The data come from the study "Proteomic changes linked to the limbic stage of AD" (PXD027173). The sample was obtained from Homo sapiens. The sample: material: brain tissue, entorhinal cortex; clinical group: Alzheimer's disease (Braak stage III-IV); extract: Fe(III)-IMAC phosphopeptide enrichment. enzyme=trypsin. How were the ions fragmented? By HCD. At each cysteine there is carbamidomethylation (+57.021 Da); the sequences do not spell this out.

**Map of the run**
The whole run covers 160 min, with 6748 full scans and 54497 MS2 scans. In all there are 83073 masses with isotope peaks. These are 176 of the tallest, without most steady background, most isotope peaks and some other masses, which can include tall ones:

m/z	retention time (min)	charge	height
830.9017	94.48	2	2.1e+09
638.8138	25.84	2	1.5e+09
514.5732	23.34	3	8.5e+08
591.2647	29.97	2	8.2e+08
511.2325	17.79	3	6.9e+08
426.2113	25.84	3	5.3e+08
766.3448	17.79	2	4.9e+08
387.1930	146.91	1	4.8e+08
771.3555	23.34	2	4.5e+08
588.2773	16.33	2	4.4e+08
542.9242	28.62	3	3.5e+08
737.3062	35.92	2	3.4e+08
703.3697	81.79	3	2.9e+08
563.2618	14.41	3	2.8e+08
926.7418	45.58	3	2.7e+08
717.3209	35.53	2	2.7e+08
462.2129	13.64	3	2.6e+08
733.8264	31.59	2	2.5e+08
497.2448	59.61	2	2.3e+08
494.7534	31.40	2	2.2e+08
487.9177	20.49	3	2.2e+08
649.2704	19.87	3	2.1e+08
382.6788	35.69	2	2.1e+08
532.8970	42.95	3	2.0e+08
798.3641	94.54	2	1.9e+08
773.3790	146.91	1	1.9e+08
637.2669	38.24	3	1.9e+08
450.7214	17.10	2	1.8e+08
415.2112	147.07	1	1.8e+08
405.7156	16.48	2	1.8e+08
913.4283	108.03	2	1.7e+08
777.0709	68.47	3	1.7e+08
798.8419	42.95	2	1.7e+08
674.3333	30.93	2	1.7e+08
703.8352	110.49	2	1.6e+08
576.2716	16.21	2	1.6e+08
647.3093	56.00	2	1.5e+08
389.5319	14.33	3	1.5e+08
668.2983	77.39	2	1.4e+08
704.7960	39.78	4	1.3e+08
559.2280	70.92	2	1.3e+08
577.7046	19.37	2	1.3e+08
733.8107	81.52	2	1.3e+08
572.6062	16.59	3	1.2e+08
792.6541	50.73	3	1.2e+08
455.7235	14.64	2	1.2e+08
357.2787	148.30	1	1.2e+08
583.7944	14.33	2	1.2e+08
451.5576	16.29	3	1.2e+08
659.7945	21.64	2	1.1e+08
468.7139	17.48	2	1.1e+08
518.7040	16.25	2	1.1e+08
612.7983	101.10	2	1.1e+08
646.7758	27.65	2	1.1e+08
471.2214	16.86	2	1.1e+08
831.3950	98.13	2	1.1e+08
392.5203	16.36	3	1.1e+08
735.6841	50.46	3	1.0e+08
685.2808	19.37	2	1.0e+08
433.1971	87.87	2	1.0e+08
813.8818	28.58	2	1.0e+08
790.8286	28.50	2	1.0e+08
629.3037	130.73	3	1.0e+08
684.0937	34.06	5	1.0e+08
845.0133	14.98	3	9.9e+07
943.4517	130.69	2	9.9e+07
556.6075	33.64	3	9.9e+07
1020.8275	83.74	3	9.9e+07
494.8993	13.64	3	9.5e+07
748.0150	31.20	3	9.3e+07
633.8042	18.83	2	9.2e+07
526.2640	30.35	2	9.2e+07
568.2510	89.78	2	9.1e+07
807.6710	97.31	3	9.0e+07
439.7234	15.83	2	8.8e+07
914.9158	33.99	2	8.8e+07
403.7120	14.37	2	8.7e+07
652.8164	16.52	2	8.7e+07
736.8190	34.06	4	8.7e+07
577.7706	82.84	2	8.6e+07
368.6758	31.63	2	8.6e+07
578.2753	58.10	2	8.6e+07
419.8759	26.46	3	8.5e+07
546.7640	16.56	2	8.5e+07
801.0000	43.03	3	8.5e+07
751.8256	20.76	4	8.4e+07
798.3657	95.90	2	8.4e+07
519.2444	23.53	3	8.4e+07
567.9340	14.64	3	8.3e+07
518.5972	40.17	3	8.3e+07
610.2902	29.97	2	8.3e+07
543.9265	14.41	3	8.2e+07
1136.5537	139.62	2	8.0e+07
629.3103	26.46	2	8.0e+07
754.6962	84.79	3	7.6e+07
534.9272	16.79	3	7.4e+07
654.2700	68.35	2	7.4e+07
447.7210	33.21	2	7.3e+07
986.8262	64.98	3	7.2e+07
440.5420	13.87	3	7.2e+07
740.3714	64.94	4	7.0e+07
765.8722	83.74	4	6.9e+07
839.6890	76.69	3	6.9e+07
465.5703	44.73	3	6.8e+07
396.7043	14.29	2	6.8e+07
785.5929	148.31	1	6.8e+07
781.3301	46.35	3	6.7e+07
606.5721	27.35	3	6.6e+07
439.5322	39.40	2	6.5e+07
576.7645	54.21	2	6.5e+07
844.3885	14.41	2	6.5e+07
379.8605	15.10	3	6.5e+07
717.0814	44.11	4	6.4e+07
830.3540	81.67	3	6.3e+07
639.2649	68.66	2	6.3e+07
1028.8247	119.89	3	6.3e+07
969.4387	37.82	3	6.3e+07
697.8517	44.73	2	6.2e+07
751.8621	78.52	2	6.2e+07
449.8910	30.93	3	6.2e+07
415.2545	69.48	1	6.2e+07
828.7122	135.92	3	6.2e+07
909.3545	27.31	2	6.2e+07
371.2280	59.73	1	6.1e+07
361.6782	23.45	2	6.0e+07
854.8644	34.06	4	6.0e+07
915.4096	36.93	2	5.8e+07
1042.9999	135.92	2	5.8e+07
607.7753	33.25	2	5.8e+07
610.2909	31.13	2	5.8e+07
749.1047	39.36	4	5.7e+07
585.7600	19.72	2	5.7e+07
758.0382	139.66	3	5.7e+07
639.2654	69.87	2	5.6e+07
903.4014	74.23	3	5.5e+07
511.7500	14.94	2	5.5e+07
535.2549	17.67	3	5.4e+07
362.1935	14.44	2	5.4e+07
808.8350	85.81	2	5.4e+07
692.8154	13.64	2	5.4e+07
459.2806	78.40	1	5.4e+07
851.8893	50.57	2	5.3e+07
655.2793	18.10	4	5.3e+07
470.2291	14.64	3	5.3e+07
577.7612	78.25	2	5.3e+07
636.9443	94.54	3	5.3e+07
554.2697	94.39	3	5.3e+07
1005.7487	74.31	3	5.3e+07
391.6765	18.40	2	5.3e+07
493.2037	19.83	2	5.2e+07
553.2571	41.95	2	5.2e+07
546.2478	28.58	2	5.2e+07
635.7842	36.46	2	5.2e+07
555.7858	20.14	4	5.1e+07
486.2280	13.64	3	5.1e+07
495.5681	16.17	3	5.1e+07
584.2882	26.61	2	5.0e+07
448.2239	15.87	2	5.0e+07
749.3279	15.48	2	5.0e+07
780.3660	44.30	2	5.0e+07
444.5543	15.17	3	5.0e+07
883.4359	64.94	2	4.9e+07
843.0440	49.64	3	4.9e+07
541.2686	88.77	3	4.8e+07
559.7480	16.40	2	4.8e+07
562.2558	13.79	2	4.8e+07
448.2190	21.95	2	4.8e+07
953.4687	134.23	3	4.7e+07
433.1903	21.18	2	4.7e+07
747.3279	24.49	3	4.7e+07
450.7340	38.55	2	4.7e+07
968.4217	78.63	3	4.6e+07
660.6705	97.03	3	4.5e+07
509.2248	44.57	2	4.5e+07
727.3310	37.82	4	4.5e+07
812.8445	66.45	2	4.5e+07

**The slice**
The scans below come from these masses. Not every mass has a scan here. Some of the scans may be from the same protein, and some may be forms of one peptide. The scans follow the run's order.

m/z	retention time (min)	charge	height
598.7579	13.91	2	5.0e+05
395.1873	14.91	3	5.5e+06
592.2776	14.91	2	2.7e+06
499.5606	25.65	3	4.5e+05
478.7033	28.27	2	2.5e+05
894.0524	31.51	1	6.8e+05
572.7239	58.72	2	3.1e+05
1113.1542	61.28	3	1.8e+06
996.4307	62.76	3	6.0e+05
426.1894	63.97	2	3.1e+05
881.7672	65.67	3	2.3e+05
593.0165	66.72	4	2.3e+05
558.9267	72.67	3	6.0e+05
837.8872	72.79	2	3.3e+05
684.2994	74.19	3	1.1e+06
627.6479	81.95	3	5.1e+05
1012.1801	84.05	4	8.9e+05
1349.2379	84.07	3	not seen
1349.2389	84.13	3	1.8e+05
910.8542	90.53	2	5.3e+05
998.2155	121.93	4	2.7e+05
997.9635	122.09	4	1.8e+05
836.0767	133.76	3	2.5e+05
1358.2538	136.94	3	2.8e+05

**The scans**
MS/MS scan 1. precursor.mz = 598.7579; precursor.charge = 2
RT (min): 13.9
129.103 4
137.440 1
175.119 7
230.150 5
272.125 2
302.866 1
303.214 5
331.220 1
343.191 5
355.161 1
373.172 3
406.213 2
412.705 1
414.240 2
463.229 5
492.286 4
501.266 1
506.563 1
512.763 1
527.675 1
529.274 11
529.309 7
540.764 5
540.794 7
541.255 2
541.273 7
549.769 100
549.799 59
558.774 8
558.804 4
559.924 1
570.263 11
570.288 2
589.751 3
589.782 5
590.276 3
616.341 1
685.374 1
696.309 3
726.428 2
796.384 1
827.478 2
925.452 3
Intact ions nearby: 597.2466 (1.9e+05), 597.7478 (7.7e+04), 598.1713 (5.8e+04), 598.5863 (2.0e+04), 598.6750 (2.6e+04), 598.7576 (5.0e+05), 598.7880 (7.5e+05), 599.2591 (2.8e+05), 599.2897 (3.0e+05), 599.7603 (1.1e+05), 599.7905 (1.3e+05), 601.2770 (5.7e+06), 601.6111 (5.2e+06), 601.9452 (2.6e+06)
Assigned peaks:
* 175.119 = y1 +R
* 529.274 = y5
* 570.263 = b6-H3PO4
* 549.769 = precursor-H3PO4++
* 589.751 = precursor-H2O++
* 355.161 = internal-PGAE
Match: RSAEGS(ph)PGAER
Match confidence: about even, 55%
Also possible: other, about even, 45%
From: A-kinase anchor protein 5 (AKAP5, P24588), if the peptide is right

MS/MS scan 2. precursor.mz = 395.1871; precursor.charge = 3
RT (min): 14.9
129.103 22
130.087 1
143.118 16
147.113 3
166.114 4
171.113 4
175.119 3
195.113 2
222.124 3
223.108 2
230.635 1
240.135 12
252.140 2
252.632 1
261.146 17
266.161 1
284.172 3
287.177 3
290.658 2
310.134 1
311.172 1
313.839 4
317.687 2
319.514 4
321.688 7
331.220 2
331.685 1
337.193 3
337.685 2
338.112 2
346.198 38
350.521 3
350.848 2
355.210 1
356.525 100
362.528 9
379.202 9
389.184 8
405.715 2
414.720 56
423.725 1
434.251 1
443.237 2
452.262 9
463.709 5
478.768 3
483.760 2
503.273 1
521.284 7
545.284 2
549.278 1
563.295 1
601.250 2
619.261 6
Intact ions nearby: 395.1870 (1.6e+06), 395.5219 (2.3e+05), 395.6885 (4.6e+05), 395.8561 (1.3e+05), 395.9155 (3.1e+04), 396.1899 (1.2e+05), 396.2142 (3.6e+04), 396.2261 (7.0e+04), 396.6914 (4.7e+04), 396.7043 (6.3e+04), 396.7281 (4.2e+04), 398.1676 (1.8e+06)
Assigned peaks:
* 175.119 = y1 +R
* 331.220 = y2 +R
* 166.114 = y2++
* 230.635 = y3++ +E
* 287.177 = y4++ +I
* 463.709 = y7++ +ADS(ph)
* 443.237 = y3-NH3
* 222.124 = y3-NH3++
* 321.688 = y5-H3PO4++
* 379.202 = y6-H3PO4++
* 414.720 = y7-H3PO4++
* 478.768 = y8-H3PO4++
* 240.135 = b2-H2O
* 311.172 = b3-H2O
* 362.528 = precursor-H3PO4+++
* 389.184 = precursor-H2O+++
Match: EKADS(ph)IERR
Match confidence: almost certain, 99%
From: Spectrin beta chain, non-erythrocytic 2 (SPTBN2, O15020)

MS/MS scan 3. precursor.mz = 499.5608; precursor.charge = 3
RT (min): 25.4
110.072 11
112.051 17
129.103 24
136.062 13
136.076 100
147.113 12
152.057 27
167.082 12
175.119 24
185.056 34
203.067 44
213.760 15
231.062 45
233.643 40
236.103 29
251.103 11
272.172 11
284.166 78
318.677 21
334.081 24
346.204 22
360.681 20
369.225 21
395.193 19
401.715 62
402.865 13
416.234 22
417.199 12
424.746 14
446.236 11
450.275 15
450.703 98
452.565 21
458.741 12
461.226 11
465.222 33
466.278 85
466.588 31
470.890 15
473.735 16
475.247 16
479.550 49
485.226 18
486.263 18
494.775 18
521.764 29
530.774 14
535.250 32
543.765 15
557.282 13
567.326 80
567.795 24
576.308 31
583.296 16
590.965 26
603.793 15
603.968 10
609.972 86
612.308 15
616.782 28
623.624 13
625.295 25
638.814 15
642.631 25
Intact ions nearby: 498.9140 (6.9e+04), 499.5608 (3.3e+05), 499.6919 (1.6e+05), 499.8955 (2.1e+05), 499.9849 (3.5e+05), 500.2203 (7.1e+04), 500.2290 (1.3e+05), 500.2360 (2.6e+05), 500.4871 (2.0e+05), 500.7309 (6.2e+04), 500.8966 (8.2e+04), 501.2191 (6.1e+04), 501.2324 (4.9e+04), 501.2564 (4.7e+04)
Assigned peaks: none made
Match: none found

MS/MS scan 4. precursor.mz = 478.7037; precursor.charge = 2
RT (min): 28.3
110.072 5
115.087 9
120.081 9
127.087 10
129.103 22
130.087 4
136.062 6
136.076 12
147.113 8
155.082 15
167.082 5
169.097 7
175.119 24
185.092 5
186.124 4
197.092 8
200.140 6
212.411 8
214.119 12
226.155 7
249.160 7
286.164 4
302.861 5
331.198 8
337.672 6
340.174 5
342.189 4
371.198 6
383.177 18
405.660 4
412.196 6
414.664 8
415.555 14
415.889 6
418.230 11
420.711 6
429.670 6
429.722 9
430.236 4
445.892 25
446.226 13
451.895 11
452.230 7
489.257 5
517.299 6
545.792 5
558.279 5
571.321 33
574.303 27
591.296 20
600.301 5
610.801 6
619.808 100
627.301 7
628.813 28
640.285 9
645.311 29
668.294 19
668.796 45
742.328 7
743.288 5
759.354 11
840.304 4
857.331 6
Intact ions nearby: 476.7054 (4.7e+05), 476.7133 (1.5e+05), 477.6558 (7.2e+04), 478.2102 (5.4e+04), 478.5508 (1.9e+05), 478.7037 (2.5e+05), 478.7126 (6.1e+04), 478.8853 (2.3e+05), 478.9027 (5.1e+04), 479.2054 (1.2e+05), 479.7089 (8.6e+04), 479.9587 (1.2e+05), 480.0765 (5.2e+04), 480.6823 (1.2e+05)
Assigned peaks:
* 175.119 = y1 +R
* 489.257 = y3 +WQ
* 743.288 = y5 +SS(ph)
* 857.331 = y6 +N
* 214.119 = b2 +VN
* 558.279 = y4-H3PO4
* 645.311 = y5-H3PO4
* 759.354 = y6-H3PO4
* 840.304 = y6-NH3
* 197.092 = b2-NH3
* 186.124 = a2
Match: VNSS(ph)WQR
Match confidence: highly likely, 95%
Also possible: VNS(ph)SWQR, less likely, 5%
Same sequence; the site is what is uncertain.
From: Pyridoxal phosphate homeostasis protein (PLPBP, O94903)

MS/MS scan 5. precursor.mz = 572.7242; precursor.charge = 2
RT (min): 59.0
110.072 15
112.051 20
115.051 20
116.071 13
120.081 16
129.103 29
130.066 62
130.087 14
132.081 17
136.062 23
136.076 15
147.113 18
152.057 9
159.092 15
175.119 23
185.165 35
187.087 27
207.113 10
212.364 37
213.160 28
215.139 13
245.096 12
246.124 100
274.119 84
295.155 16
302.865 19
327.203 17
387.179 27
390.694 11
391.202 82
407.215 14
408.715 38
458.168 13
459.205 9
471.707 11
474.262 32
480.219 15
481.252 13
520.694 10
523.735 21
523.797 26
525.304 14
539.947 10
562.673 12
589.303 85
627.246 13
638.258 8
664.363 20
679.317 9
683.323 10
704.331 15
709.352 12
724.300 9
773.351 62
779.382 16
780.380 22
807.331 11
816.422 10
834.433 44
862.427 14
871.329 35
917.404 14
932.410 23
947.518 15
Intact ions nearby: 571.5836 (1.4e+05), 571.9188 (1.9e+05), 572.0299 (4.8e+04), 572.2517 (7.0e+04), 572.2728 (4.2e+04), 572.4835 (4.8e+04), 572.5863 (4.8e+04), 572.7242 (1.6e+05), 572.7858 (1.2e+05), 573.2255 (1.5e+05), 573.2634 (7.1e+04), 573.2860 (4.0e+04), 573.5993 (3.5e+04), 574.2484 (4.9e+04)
Assigned peaks:
* 147.113 = y1 +K
* 391.202 = y3 +PM(ox)
* 589.303 = y5 +PT
* 295.155 = y5++
* 704.331 = y6 +D
* 871.329 = y7 +S(ph)
* 274.119 = b2 +SW
* 129.103 = y1-H2O
* 130.087 = y1-NH3
* 327.203 = y3-CH4SO
* 525.304 = y5-CH4SO
* 773.351 = y7-H3PO4
* 807.331 = y7-CH4SO
* 387.179 = y7-H3PO4++
* 480.219 = y8-H3PO4++
* 520.694 = y8-NH3++
* 458.168 = b4-H3PO4
* 246.124 = a2
* 523.735 = precursor-H3PO4++
* 245.096 = internal-PM(ox)
* 159.092 = immonium W
Match: SWS(ph)DPTPM(ox)K
Match confidence: almost certain, 99%
From: NMDA receptor synaptonuclear signaling and neuronal migration factor (NSMF, Q6X4W1)

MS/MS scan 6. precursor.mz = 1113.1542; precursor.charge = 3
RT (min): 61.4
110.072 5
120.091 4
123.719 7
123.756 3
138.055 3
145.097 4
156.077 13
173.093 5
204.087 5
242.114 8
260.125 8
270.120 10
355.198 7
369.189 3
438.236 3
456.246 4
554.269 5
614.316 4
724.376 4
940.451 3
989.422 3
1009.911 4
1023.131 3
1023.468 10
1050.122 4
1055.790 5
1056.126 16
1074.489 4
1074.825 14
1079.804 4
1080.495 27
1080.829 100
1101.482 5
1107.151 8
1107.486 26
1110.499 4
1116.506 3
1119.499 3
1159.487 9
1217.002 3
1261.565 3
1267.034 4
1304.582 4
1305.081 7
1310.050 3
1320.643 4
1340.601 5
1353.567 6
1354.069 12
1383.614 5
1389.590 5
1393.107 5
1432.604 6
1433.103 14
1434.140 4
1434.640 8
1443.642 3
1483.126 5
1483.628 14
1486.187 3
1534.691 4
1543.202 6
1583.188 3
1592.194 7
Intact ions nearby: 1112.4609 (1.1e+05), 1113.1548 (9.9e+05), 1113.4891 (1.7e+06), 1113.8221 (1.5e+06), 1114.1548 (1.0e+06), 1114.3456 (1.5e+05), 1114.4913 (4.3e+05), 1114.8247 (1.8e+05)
Assigned peaks:
* 156.077 = y1 +H
* 270.120 = y2 +N
* 369.189 = y3 +V
* 554.269 = y5 +GQ
* 724.376 = y7 +GL
* 940.451 = y9 +SE
* 1159.487 = y21++
* 1217.002 = y22++ +D
* 1310.050 = y24++ +SV
* 1353.567 = y25++ +S
* 1432.604 = y27++ +SA
* 1483.126 = y28++ +T
* 1583.188 = y30++ +SL
* 1055.790 = y30+++
* 173.093 = b2 +TA
* 260.125 = b3 +S
* 1320.643 = b14
* 1110.499 = y21-H3PO4++
* 1304.582 = y25-H3PO4++
* 1434.140 = y28-H3PO4++
* 242.114 = b3-H2O
* 355.198 = b4-H2O
* 456.246 = b5-H2O
* 614.316 = b7-H2O
* 145.097 = a2
* 1080.495 = precursor-H3PO4+++
* 1107.151 = precursor-H2O+++
* 1107.486 = precursor-NH3+++
* 110.072 = immonium H
* 1056.126 = y30+++ isotope
* 1305.081 = y25-H3PO4++ isotope
* 1354.069 = y25++ isotope
* 1433.103 = y27++ isotope
* 1434.640 = y28-H3PO4++ isotope
* 1483.628 = y28++ isotope
Match: TASLTSASSVDGSRPQACTHS(ph)ESSEGLGQVNH
Match confidence: less likely, 35%
Also possible: TASLTSASSVDGSRPQACTHSES(ph)SEGLGQVNH, less likely, 35%; TASLTSASSVDGSRPQACT(ph)HSESSEGLGQVNH, less likely, 15%; other, less likely, 15%
Same sequence; the site is what is uncertain.
From: Protein NDRG4 (NDRG4, Q9ULP0)

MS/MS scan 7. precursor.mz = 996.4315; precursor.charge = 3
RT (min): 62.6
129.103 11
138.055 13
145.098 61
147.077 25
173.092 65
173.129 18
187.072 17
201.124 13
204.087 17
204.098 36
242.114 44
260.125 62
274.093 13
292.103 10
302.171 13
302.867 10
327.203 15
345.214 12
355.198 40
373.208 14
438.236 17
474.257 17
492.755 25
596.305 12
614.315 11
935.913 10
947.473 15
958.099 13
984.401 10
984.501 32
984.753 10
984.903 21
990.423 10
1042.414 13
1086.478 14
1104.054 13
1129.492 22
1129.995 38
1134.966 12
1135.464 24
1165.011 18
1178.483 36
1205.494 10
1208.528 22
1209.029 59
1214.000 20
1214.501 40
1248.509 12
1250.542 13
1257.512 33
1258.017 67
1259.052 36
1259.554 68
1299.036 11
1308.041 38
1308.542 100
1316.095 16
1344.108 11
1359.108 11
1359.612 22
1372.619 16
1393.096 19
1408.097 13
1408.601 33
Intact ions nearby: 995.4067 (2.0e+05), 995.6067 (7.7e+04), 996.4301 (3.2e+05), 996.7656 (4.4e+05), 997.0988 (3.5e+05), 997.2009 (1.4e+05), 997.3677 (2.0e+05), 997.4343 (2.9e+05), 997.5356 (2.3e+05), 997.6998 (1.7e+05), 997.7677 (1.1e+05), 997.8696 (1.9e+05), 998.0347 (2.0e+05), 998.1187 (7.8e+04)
Assigned peaks:
* 147.077 = y1 +Q
* 204.098 = y2 +G
* 984.401 = y18++
* 1134.966 = y21++ +SVD
* 1178.483 = y22++ +S
* 1214.000 = y23++ +A
* 1257.512 = y24++ +S
* 1308.041 = y25++ +T
* 1408.097 = y27++ +SL
* 173.092 = b2 +TA
* 260.125 = b3 +S
* 373.208 = b4 +L
* 474.257 = b5 +T
* 187.072 = y2-NH3
* 1129.492 = y22-H3PO4++
* 1165.011 = y23-H3PO4++
* 1205.494 = y23-NH3++
* 1208.528 = y24-H3PO4++
* 1248.509 = y24-H2O++
* 1259.052 = y25-H3PO4++
* 1359.108 = y27-H3PO4++
* 242.114 = b3-H2O
* 355.198 = b4-H2O
* 614.315 = b7-H2O
* 1299.036 = b25-NH3++
* 145.098 = a2
* 345.214 = a4
* 990.423 = precursor-H2O+++
* 173.129 = internal-SL-CO
* 201.124 = internal-SL
* 302.171 = internal-SLT
* 984.903 = y18++ isotope
* 1129.995 = y22-H3PO4++ isotope
* 1135.464 = y21++ isotope
* 1209.029 = y24-H3PO4++ isotope
* 1214.501 = y23++ isotope
* 1258.017 = y24++ isotope
* 1259.554 = y25-H3PO4++ isotope
* 1308.542 = y25++ isotope
* 1359.612 = y27-H3PO4++ isotope
* 1408.601 = y27++ isotope
Match: TASLTSASSVDGSRPQACTHS(ph)ESSEGLGQ
Match confidence: less likely, 20%
Also possible: TASLTSASSVDGSRPQACTHSES(ph)SEGLGQ, less likely, 20%; TASLTSASSVDGSRPQACTHSESS(ph)EGLGQ, less likely, 20%; TASLTSASSVDGSRPQACT(ph)HSESSEGLGQ, less likely, 15%; other, less likely, 25%
Same sequence; the site is what is uncertain.
From: Protein NDRG4 (NDRG4, Q9ULP0), if the peptide is right

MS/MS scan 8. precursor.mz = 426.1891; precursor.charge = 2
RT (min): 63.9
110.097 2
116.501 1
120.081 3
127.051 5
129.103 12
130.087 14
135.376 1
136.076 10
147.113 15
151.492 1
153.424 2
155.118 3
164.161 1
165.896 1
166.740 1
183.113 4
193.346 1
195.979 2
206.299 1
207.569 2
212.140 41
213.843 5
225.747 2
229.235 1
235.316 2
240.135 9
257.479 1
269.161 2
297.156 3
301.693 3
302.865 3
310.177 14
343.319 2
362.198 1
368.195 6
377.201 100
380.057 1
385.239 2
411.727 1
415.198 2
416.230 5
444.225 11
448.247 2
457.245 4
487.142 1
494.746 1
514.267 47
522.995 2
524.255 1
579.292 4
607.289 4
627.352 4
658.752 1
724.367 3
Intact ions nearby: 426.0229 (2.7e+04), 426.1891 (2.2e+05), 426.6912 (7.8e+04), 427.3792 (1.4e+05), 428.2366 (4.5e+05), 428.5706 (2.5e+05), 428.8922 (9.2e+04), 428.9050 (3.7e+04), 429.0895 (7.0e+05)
Assigned peaks:
* 147.113 = y1 +K
* 310.177 = y2 +Y
* 457.245 = y3 +F
* 514.267 = y4 +G
* 627.352 = y5 +L
* 129.103 = y1-H2O
* 130.087 = y1-NH3
* 127.051 = b2-H3PO4
* 240.135 = b3-H3PO4
* 297.156 = b4-H3PO4
* 444.225 = b5-H3PO4
* 607.289 = b6-H3PO4
* 377.201 = precursor-H3PO4++
* 120.081 = immonium F
* 136.076 = immonium Y
Match: GS(ph)LGFYK
Match confidence: almost certain, 99%
From: Spectrin beta chain, non-erythrocytic 2 (SPTBN2, O15020)

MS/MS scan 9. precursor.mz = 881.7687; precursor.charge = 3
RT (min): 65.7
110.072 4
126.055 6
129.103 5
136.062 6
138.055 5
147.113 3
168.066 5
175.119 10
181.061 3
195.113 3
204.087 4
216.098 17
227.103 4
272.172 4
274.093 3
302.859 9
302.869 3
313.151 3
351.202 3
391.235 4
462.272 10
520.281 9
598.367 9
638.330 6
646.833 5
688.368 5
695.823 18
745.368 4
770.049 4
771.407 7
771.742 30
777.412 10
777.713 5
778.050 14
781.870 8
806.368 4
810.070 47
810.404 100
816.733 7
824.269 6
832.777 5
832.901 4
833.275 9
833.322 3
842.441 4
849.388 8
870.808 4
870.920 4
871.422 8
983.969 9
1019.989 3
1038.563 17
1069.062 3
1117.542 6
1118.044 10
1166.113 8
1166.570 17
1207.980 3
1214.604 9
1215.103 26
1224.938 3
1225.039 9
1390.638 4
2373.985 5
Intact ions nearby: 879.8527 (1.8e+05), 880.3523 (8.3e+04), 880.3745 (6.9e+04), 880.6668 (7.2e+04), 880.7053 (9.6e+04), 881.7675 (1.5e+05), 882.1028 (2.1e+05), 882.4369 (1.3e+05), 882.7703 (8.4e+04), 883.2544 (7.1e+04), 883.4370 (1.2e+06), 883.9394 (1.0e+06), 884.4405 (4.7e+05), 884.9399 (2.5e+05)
Assigned peaks:
* 175.119 = y1 +R
* 598.367 = y5
* 520.281 = y9++
* 1390.638 = y12 +PSS(ph)
* 695.823 = y12++
* 870.920 = y16++
* 983.969 = y18++ +PE
* 1117.542 = y21++ +PVA
* 777.713 = y22+++ +P
* 1214.604 = y23++ +P
* 810.070 = y23+++
* 216.098 = b2 +SQ
* 313.151 = b3 +P
* 646.833 = y12-H3PO4++
* 778.050 = y22+++ isotope
* 810.404 = y23+++ isotope
* 1118.044 = y21++ isotope
Match: SQPPPVAPEPGPVPSS(ph)PSQEPPTKR
Match confidence: more likely than not, 75%
Also possible: SQPPPVAPEPGPVPS(ph)SPSQEPPTKR, less likely, 15%
Same sequence; the site is what is uncertain.
From: UBX domain-containing protein 1 (UBXN1, Q04323)

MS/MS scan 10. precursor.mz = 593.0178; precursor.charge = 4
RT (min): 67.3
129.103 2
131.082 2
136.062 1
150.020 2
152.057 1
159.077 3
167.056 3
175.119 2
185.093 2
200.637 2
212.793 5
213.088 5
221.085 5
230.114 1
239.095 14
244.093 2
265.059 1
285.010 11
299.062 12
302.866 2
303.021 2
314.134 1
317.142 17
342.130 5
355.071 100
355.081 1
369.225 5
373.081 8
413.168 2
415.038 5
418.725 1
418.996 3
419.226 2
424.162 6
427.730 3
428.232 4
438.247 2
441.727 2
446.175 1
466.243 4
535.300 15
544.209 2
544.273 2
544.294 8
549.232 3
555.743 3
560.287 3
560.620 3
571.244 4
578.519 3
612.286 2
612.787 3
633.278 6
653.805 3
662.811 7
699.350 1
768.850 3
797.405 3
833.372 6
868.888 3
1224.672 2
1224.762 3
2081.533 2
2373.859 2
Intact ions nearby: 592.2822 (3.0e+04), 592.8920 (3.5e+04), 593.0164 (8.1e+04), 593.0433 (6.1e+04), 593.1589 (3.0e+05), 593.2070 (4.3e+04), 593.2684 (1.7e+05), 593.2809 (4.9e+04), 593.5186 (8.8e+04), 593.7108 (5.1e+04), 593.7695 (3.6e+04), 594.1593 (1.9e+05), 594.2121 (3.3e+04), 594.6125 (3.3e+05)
Assigned peaks:
* 175.119 = y1 +R
* 369.225 = y3 +PP
* 633.278 = y5 +PS(ph)
* 317.142 = y5++
* 555.743 = b9++
* 612.286 = b10++ +L
* 662.811 = b11++ +T
* 768.850 = b13++ +PD
* 833.372 = b14++ +E
* 868.888 = b15++ +A
* 438.247 = y4-H3PO4
* 535.300 = y5-H3PO4
* 653.805 = b11-H2O++
* 314.134 = internal-TPD
* 342.130 = internal-PDE
* 413.168 = internal-PDEA
* 612.787 = b10++ isotope
Match: KDEHMGHQFLTPDEAPS(ph)PPR
Match confidence: highly likely, 90%
From: Palmitoyltransferase ZDHHC14 (ZDHHC14, Q8IZN3)

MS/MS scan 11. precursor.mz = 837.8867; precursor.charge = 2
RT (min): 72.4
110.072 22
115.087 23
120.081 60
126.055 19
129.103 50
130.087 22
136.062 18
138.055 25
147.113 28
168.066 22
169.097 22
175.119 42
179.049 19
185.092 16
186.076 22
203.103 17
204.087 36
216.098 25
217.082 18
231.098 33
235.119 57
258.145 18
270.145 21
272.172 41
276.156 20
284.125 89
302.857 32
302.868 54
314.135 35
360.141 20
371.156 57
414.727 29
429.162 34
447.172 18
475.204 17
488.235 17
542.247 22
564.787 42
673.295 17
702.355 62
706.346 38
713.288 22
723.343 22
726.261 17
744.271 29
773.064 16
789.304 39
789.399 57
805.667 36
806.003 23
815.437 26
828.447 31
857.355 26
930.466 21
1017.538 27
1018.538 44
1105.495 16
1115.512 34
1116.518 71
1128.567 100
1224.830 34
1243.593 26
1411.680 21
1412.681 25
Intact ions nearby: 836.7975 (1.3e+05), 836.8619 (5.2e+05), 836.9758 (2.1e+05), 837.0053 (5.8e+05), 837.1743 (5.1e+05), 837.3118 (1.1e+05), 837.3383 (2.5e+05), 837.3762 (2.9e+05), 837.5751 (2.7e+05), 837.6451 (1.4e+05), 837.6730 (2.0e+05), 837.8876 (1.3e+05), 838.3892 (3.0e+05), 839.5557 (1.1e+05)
Assigned peaks:
* 147.113 = y1 +K
* 276.156 = y2 +E
* 488.235 = y4 +PD
* 1115.512 = y9
* 231.098 = b2 +TE
* 360.141 = b3 +E
* 447.172 = b4 +S
* 129.103 = y1-H2O
* 130.087 = y1-NH3
* 258.145 = y2-H2O
* 1017.538 = y9-H3PO4
* 429.162 = b4-H2O
* 542.247 = b5-H2O
* 203.103 = a2
* 110.072 = immonium H
Match: TEESLPILHS(ph)PDEK
Match confidence: almost certain, 99%
From: Uncharacterized protein C8orf34 (C8orf34, Q49A92)

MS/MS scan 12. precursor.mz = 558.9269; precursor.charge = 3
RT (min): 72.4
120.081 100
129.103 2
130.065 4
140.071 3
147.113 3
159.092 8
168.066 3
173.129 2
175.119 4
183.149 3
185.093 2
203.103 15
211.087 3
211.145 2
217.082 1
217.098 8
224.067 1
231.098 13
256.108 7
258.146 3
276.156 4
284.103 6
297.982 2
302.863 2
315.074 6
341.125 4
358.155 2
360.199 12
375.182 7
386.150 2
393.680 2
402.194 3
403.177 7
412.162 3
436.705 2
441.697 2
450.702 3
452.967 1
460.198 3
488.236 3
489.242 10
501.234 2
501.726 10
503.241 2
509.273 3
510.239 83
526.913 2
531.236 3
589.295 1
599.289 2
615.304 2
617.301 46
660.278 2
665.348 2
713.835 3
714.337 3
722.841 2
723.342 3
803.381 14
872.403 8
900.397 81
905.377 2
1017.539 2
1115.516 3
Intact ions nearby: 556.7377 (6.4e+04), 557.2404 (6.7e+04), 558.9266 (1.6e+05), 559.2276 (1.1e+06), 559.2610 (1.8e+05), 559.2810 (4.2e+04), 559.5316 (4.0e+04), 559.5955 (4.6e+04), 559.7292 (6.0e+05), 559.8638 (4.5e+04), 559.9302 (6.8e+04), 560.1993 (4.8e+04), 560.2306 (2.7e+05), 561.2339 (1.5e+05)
Same neutral mass as scan 11, in a different charge state and at about the same time. Shared peaks include scan 11's b2, y1, y2, y4 and y9.
Assigned peaks:
* 147.113 = y1 +K
* 276.156 = y2 +E
* 488.236 = y4 +PD
* 905.377 = y7 +LHS(ph)
* 1115.516 = y9 +PI
* 722.841 = y12++ +ESL
* 231.098 = b2 +TE
* 129.103 = y1-H2O
* 258.146 = y2-H2O
* 1017.539 = y9-H3PO4
* 509.273 = y9-H3PO4++
* 713.835 = y12-H2O++
* 203.103 = a2
* 714.337 = y12-H2O++ isotope
* 723.342 = y12++ isotope
Match: TEESLPILHS(ph)PDEK
Match confidence: highly likely, 90%
From: Uncharacterized protein C8orf34 (C8orf34, Q49A92)

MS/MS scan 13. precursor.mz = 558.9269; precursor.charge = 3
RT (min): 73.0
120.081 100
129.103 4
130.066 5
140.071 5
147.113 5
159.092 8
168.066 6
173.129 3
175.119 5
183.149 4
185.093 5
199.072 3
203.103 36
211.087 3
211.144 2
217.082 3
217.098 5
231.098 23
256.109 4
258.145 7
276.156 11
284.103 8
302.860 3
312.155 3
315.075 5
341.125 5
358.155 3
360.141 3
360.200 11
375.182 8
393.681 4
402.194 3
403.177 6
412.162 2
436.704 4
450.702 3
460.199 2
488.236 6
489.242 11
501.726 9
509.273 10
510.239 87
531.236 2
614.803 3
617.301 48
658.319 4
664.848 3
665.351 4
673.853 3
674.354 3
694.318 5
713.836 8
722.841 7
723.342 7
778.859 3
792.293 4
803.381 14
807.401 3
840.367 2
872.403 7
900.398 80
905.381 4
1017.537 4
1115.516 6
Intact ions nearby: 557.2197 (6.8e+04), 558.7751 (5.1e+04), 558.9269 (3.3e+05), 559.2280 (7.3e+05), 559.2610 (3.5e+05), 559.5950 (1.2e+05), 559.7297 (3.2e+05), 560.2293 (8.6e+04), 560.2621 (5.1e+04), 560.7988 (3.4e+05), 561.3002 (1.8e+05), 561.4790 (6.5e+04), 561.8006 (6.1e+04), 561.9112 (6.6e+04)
The same precursor as scan 12. Shared peaks include scan 12's b2, y1, y2, y4, y7, y9 and y12++.
Assigned peaks:
* 147.113 = y1 +K
* 276.156 = y2 +E
* 488.236 = y4 +PD
* 792.293 = y6 +HS(ph)
* 905.381 = y7 +L
* 1115.516 = y9 +PI
* 614.803 = y10++ +L
* 658.319 = y11++ +S
* 722.841 = y12++ +E
* 231.098 = b2 +TE
* 360.141 = b3 +E
* 129.103 = y1-H2O
* 258.145 = y2-H2O
* 694.318 = y6-H3PO4
* 807.401 = y7-H3PO4
* 1017.537 = y9-H3PO4
* 509.273 = y9-H3PO4++
* 673.853 = y12-H3PO4++
* 713.836 = y12-H2O++
* 203.103 = a2
* 531.236 = internal-ILHS(ph)
* 674.354 = y12-H3PO4++ isotope
* 723.342 = y12++ isotope
Match: TEESLPILHS(ph)PDEK
Match confidence: almost certain, 99%
From: Uncharacterized protein C8orf34 (C8orf34, Q49A92)

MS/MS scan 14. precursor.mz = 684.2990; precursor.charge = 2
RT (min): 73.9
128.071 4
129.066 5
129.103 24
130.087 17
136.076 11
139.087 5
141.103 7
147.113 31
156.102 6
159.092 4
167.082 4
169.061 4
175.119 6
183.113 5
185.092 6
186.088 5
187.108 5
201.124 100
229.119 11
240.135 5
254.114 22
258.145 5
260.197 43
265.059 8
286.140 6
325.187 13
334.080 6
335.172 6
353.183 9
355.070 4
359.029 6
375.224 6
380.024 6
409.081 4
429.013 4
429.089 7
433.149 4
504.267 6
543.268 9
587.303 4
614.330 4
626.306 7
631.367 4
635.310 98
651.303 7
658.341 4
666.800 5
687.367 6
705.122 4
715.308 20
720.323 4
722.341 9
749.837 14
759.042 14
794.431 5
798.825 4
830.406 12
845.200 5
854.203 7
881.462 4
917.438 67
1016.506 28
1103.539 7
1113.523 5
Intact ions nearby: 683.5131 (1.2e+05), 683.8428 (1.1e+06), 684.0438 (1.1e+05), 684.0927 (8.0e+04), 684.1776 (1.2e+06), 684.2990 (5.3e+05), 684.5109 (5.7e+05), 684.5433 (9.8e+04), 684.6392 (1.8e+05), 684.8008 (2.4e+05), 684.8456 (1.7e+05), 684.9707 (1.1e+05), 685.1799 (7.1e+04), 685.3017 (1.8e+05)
Assigned peaks:
* 175.119 = y1 +R
* 614.330 = y4 +YYI
* 830.406 = y6 +SE
* 917.438 = y7 +S
* 1016.506 = y8 +V
* 1103.539 = y9 +S
* 265.059 = b2 +S(ph)P
* 543.268 = y9-H2O++
* 167.082 = b2-H3PO4
* 254.114 = b3-H3PO4
* 334.080 = b3-H2O
* 353.183 = b4-H3PO4
* 433.149 = b4-H2O
* 635.310 = precursor-H3PO4++
* 136.076 = immonium Y
Match: S(ph)PSVSSEYYIR
Match confidence: almost certain, 98%
From: Serine/threonine-protein kinase LMTK3 (LMTK3, Q96Q04)

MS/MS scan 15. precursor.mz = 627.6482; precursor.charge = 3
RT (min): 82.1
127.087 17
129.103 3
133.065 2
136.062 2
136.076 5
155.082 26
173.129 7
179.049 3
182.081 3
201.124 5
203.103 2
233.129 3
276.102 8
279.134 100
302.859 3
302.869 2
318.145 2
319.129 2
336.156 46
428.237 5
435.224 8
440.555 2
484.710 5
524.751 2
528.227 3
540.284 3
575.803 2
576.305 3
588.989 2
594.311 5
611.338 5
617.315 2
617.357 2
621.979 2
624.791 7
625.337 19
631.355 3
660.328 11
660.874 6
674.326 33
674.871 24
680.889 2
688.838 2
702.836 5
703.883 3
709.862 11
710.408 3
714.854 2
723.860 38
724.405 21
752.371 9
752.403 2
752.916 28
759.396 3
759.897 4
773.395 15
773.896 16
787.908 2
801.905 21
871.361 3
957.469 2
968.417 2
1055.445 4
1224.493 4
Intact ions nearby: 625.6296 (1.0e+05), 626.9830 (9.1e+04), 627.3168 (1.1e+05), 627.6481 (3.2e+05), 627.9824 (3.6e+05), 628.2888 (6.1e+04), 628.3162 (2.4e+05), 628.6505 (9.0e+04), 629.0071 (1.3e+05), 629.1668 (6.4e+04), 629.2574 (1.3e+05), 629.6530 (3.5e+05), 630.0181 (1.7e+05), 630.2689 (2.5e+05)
Assigned peaks:
* 182.081 = y1 +Y
* 279.134 = y2 +P
* 336.156 = y3 +G
* 435.224 = y4 +V
* 428.237 = b3 +DRR
* 524.751 = b8++
* 624.791 = b10++ +EA
* 674.326 = b11++ +V
* 723.860 = b12++ +V
* 773.395 = b13++ +V
* 801.905 = b14++ +G
* 318.145 = y3-H2O
* 594.311 = b5-H3PO4
* 540.284 = b9-H3PO4++
* 575.803 = b10-H3PO4++
* 625.337 = b11-H3PO4++
* 674.871 = b12-H3PO4++
* 714.854 = b12-H2O++
* 724.405 = b13-H3PO4++
* 752.916 = b14-H3PO4++
* 127.087 = internal-GP-CO
* 155.082 = internal-GP
* 136.076 = immonium Y
* 576.305 = b10-H3PO4++ isotope
* 773.896 = b13++ isotope
Match: DRRPS(ph)KEVEAVVVGPY
Match confidence: almost certain, 99%
From: Protein reprimo (RPRM, Q9NS64)

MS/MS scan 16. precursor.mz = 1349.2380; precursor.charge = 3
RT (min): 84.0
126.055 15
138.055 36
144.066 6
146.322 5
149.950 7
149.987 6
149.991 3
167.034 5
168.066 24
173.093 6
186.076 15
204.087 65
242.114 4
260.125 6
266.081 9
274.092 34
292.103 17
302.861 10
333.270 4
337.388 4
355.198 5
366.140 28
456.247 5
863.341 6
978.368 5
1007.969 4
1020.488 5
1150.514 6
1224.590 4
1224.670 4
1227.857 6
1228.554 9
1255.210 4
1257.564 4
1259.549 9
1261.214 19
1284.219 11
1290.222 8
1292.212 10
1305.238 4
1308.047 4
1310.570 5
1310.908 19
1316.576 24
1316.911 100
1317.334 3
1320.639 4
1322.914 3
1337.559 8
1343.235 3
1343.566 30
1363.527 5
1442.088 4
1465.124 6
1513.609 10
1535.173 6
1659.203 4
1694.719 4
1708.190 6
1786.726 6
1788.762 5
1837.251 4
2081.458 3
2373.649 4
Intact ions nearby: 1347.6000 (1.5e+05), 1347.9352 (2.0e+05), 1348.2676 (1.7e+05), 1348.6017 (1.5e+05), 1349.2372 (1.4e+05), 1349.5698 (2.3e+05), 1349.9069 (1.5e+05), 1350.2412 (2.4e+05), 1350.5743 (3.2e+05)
Assigned peaks:
* 266.081 = y2 +SC
* 863.341 = y7
* 978.368 = y8 +N(deam)
* 1363.527 = y24++
* 1513.609 = y27++ +GSR
* 1786.726 = y33++
* 1837.251 = y34++ +T
* 173.093 = b2 +TA
* 260.125 = b3 +S
* 1020.488 = b11
* 1320.639 = b14 +GSR
* 1007.969 = b20++
* 242.114 = b3-H2O
* 355.198 = b4-H2O
* 456.247 = b5-H2O
* 1150.514 = b23-H3PO4++
* 1316.576 = precursor-H3PO4+++
* 1343.235 = precursor-H2O+++
* 1343.566 = precursor-NH3+++
* 1316.911 = precursor-H3PO4+++ isotope
Match: TASLTSASSVDGSRPQACTHS(ph)ESSEGLGQVN(deam)HTMEVSC
Match confidence: highly likely, 90%
From: Protein NDRG4 (NDRG4, Q9ULP0)

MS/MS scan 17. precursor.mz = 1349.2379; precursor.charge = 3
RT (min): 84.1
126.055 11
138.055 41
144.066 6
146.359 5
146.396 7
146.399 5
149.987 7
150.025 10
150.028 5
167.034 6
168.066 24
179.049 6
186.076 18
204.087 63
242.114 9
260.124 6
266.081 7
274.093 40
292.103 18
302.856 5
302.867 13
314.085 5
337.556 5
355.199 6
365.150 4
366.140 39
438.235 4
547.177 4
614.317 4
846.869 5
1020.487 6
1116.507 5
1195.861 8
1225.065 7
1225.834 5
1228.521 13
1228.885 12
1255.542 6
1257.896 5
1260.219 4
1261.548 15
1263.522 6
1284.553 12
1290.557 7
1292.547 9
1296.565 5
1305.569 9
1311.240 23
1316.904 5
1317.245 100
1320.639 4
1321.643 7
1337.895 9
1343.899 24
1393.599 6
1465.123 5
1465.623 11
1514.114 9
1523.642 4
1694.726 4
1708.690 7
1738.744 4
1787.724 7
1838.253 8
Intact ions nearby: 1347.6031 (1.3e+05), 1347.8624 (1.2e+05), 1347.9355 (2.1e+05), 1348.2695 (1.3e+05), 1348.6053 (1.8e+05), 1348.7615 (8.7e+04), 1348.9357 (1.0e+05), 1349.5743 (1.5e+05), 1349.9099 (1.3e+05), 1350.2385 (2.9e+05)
Assigned peaks:
* 179.049 = y1 +C
* 266.081 = y2 +S
* 365.150 = y3 +V
* 260.124 = b3 +TAS
* 1020.487 = b11
* 1320.639 = b14 +GSR
* 242.114 = b3-H2O
* 355.199 = b4-H2O
* 614.317 = b7-H2O
* 1321.643 = b14 isotope
Match: TASLTSASSVDGSRPQACTHSESS(ph)EGLGQVNHTMEVSC selected as M+1
Match confidence: less likely, 20%
Also possible: TASLTSASSVDGSRPQACTHS(ph)ESSEGLGQVNHTMEVSC selected as M+1, less likely, 15%; TASLTSASSVDGSRPQACTHSES(ph)SEGLGQVNHTMEVSC selected as M+1, less likely, 15%; TASLTSASSVDGSRPQACT(ph)HSESSEGLGQVNHTMEVSC selected as M+1, less likely, 5%; other, about even, 45%
Same sequence; the site is what is uncertain.
From: Protein NDRG4 (NDRG4, Q9ULP0), if the peptide is right

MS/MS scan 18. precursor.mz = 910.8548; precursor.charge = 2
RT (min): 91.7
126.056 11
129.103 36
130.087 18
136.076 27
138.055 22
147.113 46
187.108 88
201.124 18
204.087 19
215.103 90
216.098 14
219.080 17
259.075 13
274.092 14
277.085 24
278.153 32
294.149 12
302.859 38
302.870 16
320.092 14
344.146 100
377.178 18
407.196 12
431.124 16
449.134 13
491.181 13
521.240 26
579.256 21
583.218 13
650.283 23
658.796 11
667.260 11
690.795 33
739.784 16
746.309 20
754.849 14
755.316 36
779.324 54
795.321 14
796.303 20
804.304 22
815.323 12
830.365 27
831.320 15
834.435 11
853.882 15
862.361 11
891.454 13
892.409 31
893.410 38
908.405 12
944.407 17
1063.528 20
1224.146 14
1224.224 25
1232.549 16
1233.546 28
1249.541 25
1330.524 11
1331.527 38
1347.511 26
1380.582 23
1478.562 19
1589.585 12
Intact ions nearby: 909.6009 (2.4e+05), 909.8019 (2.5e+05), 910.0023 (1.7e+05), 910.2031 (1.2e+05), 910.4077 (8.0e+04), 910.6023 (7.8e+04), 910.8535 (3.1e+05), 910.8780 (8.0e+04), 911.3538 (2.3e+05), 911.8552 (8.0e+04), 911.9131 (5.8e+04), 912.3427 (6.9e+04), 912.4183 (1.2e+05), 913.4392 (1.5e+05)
Assigned peaks: none made
Match: not identified

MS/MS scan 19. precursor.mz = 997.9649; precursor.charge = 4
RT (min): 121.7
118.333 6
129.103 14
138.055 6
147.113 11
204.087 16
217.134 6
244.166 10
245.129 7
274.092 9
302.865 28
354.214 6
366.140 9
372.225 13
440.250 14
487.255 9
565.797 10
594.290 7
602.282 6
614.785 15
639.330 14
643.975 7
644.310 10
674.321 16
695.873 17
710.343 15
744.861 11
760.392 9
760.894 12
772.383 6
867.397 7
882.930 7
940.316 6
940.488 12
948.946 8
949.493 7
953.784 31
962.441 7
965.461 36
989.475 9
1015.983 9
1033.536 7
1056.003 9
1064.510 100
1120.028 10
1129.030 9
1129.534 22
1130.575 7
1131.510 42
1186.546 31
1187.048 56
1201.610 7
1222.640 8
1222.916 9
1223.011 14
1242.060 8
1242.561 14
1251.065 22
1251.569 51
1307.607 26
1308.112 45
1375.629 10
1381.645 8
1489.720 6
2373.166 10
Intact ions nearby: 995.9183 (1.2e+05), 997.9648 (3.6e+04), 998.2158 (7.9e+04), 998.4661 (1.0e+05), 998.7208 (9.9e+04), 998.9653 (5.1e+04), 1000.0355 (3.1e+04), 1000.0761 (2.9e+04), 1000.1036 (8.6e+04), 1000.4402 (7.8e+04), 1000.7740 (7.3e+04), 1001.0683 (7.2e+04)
Assigned peaks:
* 147.113 = y1 +K
* 244.166 = y2 +P
* 372.225 = y3 +Q
* 487.255 = y4 +D
* 772.383 = y7 +GDL
* 1130.575 = y10 +TEK
* 1201.610 = y11 +A
* 965.461 = y17++
* 643.975 = y17+++
* 1015.983 = y18++ +T
* 1064.510 = y19++ +P
* 1129.030 = y20++ +E
* 1186.546 = y21++ +D
* 1251.065 = y22++ +E
* 1307.607 = y23++ +L
* 1131.510 = b10
* 614.785 = b11++ +P
* 1375.629 = b12 +F
* 744.861 = b13++ +L
* 129.103 = y1-H2O
* 354.214 = y3-H2O
* 1056.003 = y19-NH3++
* 1120.028 = y20-H2O++
* 1242.060 = y22-H2O++
* 1242.561 = y22-NH3++
* 440.250 = b4-H3PO4
* 1033.536 = b10-H3PO4
* 639.330 = b12-H3PO4++
* 695.873 = b13-H3PO4++
* 760.392 = b14-H3PO4++
* 217.134 = internal-PF-CO
* 245.129 = internal-PF
* 594.290 = internal-PPPSTN
* 602.282 = internal-PFLED
* 644.310 = y17+++ isotope
* 760.894 = b14-H3PO4++ isotope
* 1129.534 = y20++ isotope
* 1187.048 = y21++ isotope
* 1251.569 = y22++ isotope
* 1308.112 = y23++ isotope
Match: KLES(ph)PPPSTNPFLEDEPTPEMEELATEKGDLDQPK
Match confidence: highly likely, 95%
From: Vacuolar protein sorting-associated protein 53 homolog (VPS53, Q5VIR6)

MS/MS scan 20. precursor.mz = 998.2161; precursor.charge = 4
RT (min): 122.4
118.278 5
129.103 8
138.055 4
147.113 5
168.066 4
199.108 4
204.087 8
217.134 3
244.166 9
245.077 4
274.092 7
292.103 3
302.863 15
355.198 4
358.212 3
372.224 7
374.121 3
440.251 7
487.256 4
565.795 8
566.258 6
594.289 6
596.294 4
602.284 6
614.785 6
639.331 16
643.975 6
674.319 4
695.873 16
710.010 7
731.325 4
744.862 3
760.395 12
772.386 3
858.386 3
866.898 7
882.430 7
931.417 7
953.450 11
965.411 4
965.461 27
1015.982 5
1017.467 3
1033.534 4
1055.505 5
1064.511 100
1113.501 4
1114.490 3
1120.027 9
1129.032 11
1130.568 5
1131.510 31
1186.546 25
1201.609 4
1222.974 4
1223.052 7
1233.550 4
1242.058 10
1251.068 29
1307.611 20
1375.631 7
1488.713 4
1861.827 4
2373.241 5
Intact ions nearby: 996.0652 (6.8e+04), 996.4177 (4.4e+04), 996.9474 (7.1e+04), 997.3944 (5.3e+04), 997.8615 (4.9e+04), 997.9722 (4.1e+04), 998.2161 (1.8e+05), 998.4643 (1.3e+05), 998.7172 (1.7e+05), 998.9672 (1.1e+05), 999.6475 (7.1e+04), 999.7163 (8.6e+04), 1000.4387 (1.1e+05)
Assigned peaks:
* 147.113 = y1 +K
* 244.166 = y2 +P
* 372.224 = y3 +Q
* 487.256 = y4 +D
* 772.386 = y7 +GDL
* 1130.568 = y10 +TEK
* 1201.609 = y11 +A
* 965.461 = y17++
* 643.975 = y17+++
* 1015.982 = y18++ +T
* 1064.511 = y19++ +P
* 710.010 = y19+++
* 1129.032 = y20++ +E
* 1186.546 = y21++ +D
* 1251.068 = y22++ +E
* 1307.611 = y23++ +L
* 953.450 = y25+++ +PF
* 1017.467 = b9
* 1131.510 = b10 +N
* 566.258 = b10++
* 614.785 = b11++ +P
* 1375.631 = b12 +F
* 1488.713 = b13 +L
* 744.862 = b13++
* 866.898 = b15++ +ED
* 1861.827 = b16 +E
* 931.417 = b16++
* 129.103 = y1-H2O
* 355.198 = y3-NH3
* 1055.505 = y19-H2O++
* 1120.027 = y20-H2O++
* 1242.058 = y22-H2O++
* 440.251 = b4-H3PO4
* 1033.534 = b10-H3PO4
* 1113.501 = b10-H2O
* 1114.490 = b10-NH3
* 639.331 = b12-H3PO4++
* 695.873 = b13-H3PO4++
* 760.395 = b14-H3PO4++
* 858.386 = b15-NH3++
* 882.430 = b16-H3PO4++
* 199.108 = internal-PT
* 245.077 = internal-ED
* 358.212 = internal-PFL
* 374.121 = internal-EDE
* 594.289 = internal-PPPSTN
* 602.284 = internal-PFLED
* 731.325 = internal-PFLEDE
Match: KLES(ph)PPPSTNPFLEDEPTPEMEELATEKGDLDQPK selected as M+1
Match confidence: highly likely, 90%
Also possible: KLESPPPS(ph)TNPFLEDEPTPEMEELATEKGDLDQPK selected as M+1, less likely, 5%
Same sequence; the site is what is uncertain.
From: Vacuolar protein sorting-associated protein 53 homolog (VPS53, Q5VIR6)

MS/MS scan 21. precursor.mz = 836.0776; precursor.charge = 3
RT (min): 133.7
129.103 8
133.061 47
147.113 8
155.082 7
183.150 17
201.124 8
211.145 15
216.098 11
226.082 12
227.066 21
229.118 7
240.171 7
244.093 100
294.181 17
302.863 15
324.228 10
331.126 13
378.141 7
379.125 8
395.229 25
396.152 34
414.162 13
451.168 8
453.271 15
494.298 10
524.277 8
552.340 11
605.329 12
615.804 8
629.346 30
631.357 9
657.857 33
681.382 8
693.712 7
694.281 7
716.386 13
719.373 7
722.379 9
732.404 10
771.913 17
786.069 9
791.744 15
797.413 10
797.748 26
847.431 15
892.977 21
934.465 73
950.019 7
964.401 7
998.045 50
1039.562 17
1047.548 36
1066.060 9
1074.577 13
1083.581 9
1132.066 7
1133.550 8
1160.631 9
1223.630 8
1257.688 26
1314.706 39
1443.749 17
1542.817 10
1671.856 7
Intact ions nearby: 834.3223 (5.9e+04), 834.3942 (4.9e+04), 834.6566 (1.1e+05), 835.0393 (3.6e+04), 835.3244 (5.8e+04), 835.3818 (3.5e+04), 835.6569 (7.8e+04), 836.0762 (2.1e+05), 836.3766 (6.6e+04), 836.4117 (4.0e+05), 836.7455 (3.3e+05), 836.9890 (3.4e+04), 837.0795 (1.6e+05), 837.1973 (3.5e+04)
Assigned peaks:
* 147.113 = y1 +K
* 294.181 = y2 +F
* 395.229 = y3 +T
* 494.298 = y4 +V
* 631.357 = y5 +H
* 732.404 = y6 +T
* 847.431 = y7 +D
* 934.465 = y8 +S
* 1047.548 = y9 +L
* 524.277 = y9++
* 1160.631 = y10 +L
* 1257.688 = y11 +P
* 629.346 = y11++
* 1314.706 = y12 +G
* 657.857 = y12++
* 1443.749 = y13 +E
* 722.379 = y13++
* 1542.817 = y14 +V
* 771.913 = y14++
* 1671.856 = y15 +E
* 892.977 = y16++ +I
* 998.045 = y18++ +PI
* 1132.066 = y20++ +ST(ph)
* 244.093 = b2 +DQ
* 331.126 = b3 +S
* 964.401 = b8
* 129.103 = y1-H2O
* 1039.562 = y19-H3PO4++
* 226.082 = b2-H2O
* 227.066 = b2-NH3
* 414.162 = b4-H3PO4
* 216.098 = a2
* 155.082 = internal-GP
* 183.150 = internal-PI-CO
* 201.124 = internal-LS
* 211.145 = internal-PI
* 229.118 = internal-EV
* 324.228 = internal-PII
* 453.271 = internal-PIIE
* 552.340 = internal-PIIEV
* 681.382 = internal-PIIEVE
Match: DQST(ph)PIIEVEGPLLSDTHVTFK
Match confidence: almost certain, 99%
From: Nuclear receptor subfamily 2 group C member 2 (NR2C2, P49116)

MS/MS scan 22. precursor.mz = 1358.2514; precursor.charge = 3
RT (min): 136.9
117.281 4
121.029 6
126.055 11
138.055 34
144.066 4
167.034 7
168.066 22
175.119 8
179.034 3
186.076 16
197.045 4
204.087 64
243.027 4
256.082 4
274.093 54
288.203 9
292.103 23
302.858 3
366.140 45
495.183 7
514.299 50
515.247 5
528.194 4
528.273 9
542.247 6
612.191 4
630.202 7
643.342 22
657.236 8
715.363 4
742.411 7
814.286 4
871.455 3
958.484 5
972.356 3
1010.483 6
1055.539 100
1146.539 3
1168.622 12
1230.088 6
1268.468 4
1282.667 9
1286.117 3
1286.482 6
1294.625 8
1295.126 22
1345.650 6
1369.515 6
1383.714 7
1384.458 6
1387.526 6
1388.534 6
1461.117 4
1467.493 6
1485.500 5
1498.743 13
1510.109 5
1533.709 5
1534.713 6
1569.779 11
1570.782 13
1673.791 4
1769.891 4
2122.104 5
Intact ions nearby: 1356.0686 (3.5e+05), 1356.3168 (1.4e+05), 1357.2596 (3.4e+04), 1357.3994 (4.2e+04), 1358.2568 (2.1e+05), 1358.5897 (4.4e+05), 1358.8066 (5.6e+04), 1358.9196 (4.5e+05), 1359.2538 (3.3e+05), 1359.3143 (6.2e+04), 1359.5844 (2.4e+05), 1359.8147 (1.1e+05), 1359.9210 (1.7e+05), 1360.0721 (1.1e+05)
Assigned peaks:
* 175.119 = y1 +R
* 288.203 = y2 +L
* 514.299 = y4 +PE
* 643.342 = y5 +E
* 742.411 = y6 +V
* 871.455 = y7 +E
* 958.484 = y8 +S
* 1055.539 = y9 +P
* 528.273 = y9++
* 1168.622 = y10 +L
* 1282.667 = y11 +N
* 1383.714 = y12 +T
* 1498.743 = y13 +D
* 1569.779 = y14 +A
* 1769.891 = y16 +SL
* 1294.625 = y24++
* 1384.458 = b14
* 1485.500 = b15 +T
* 1286.117 = y24-NH3++
* 630.202 = b7-H3PO4
* 814.286 = b9-H3PO4
* 972.356 = b11-H3PO4
* 1286.482 = b14-H3PO4
* 1387.526 = b15-H3PO4
* 1467.493 = b15-H2O
* 542.247 = internal-PSEVE
* 1295.126 = y24++ isotope
* 1388.534 = b15-H3PO4 isotope
* 1570.782 = y14 isotope
Match: GDSEDGS(ph)PSGTNAETPSGDDFSLSLADTNLPSEVEPELR
Match confidence: more likely than not, 80%
Also possible: GDS(ph)EDGSPSGTNAETPSGDDFSLSLADTNLPSEVEPELR, less likely, 10%; GDSEDGSPS(ph)GTNAETPSGDDFSLSLADTNLPSEVEPELR, less likely, 5%
Same sequence; the site is what is uncertain.
From: Protein Njmu-R1 (C17orf75, Q9HAS0)

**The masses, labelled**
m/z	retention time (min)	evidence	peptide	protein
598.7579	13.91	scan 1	RSAEGS(ph)PGAER (uncertain)	AKAP5, if the peptide is right
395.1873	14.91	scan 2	EKADS(ph)IERR	SPTBN2
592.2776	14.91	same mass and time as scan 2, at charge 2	EKADS(ph)IERR	SPTBN2
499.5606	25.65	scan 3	unassigned	-
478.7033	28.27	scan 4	VNSS(ph)WQR (site uncertain)	PLPBP
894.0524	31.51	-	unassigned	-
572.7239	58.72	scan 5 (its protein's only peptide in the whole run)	SWS(ph)DPTPM(ox)K	NSMF (rests on one peptide)
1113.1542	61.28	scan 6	TASLTSASSVDGSRPQACTHS(ph)ESSEGLGQVNH (site uncertain)	NDRG4
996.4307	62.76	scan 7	TASLTSASSVDGSRPQACTHS(ph)ESSEGLGQ (only a guess)	NDRG4, if the peptide is right
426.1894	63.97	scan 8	GS(ph)LGFYK	SPTBN2
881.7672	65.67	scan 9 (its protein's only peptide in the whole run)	SQPPPVAPEPGPVPSS(ph)PSQEPPTKR (site uncertain)	UBXN1 (rests on one peptide)
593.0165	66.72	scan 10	KDEHMGHQFLTPDEAPS(ph)PPR	ZDHHC14
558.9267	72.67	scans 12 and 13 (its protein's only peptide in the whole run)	TEESLPILHS(ph)PDEK	C8orf34 (rests on one peptide)
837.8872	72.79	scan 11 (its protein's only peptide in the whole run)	TEESLPILHS(ph)PDEK	C8orf34 (rests on one peptide)
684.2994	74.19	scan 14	S(ph)PSVSSEYYIR	LMTK3
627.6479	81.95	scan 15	DRRPS(ph)KEVEAVVVGPY	RPRM
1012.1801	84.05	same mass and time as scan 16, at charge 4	TASLTSASSVDGSRPQACTHS(ph)ESSEGLGQVN(deam)HTMEVSC	NDRG4
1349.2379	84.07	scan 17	TASLTSASSVDGSRPQACTHSESS(ph)EGLGQVNHTMEVSC selected as M+1 (only a guess)	NDRG4, if the peptide is right
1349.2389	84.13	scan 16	TASLTSASSVDGSRPQACTHS(ph)ESSEGLGQVN(deam)HTMEVSC	NDRG4
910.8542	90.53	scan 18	unassigned	-
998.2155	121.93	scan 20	KLES(ph)PPPSTNPFLEDEPTPEMEELATEKGDLDQPK selected as M+1 (site uncertain)	VPS53
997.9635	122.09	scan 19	KLES(ph)PPPSTNPFLEDEPTPEMEELATEKGDLDQPK	VPS53
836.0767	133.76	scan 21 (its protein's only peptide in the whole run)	DQST(ph)PIIEVEGPLLSDTHVTFK	NR2C2 (rests on one peptide)
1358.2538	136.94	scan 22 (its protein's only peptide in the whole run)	GDSEDGS(ph)PSGTNAETPSGDDFSLSLADTNLPSEVEPELR (site uncertain)	C17orf75 (rests on one peptide)

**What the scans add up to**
- Scans 2 and 8: 2 peptides of Spectrin beta chain, non-erythrocytic 2 (SPTBN2, O15020). These scans cover residues 1251-1259 and 2253-2259 of its 2390 residues.
- Scans 6 and 16: 2 peptides of Protein NDRG4 (NDRG4, Q9ULP0). These scans cover residues 315-352 of its 352 residues. Scans 7 and 17 may belong here too.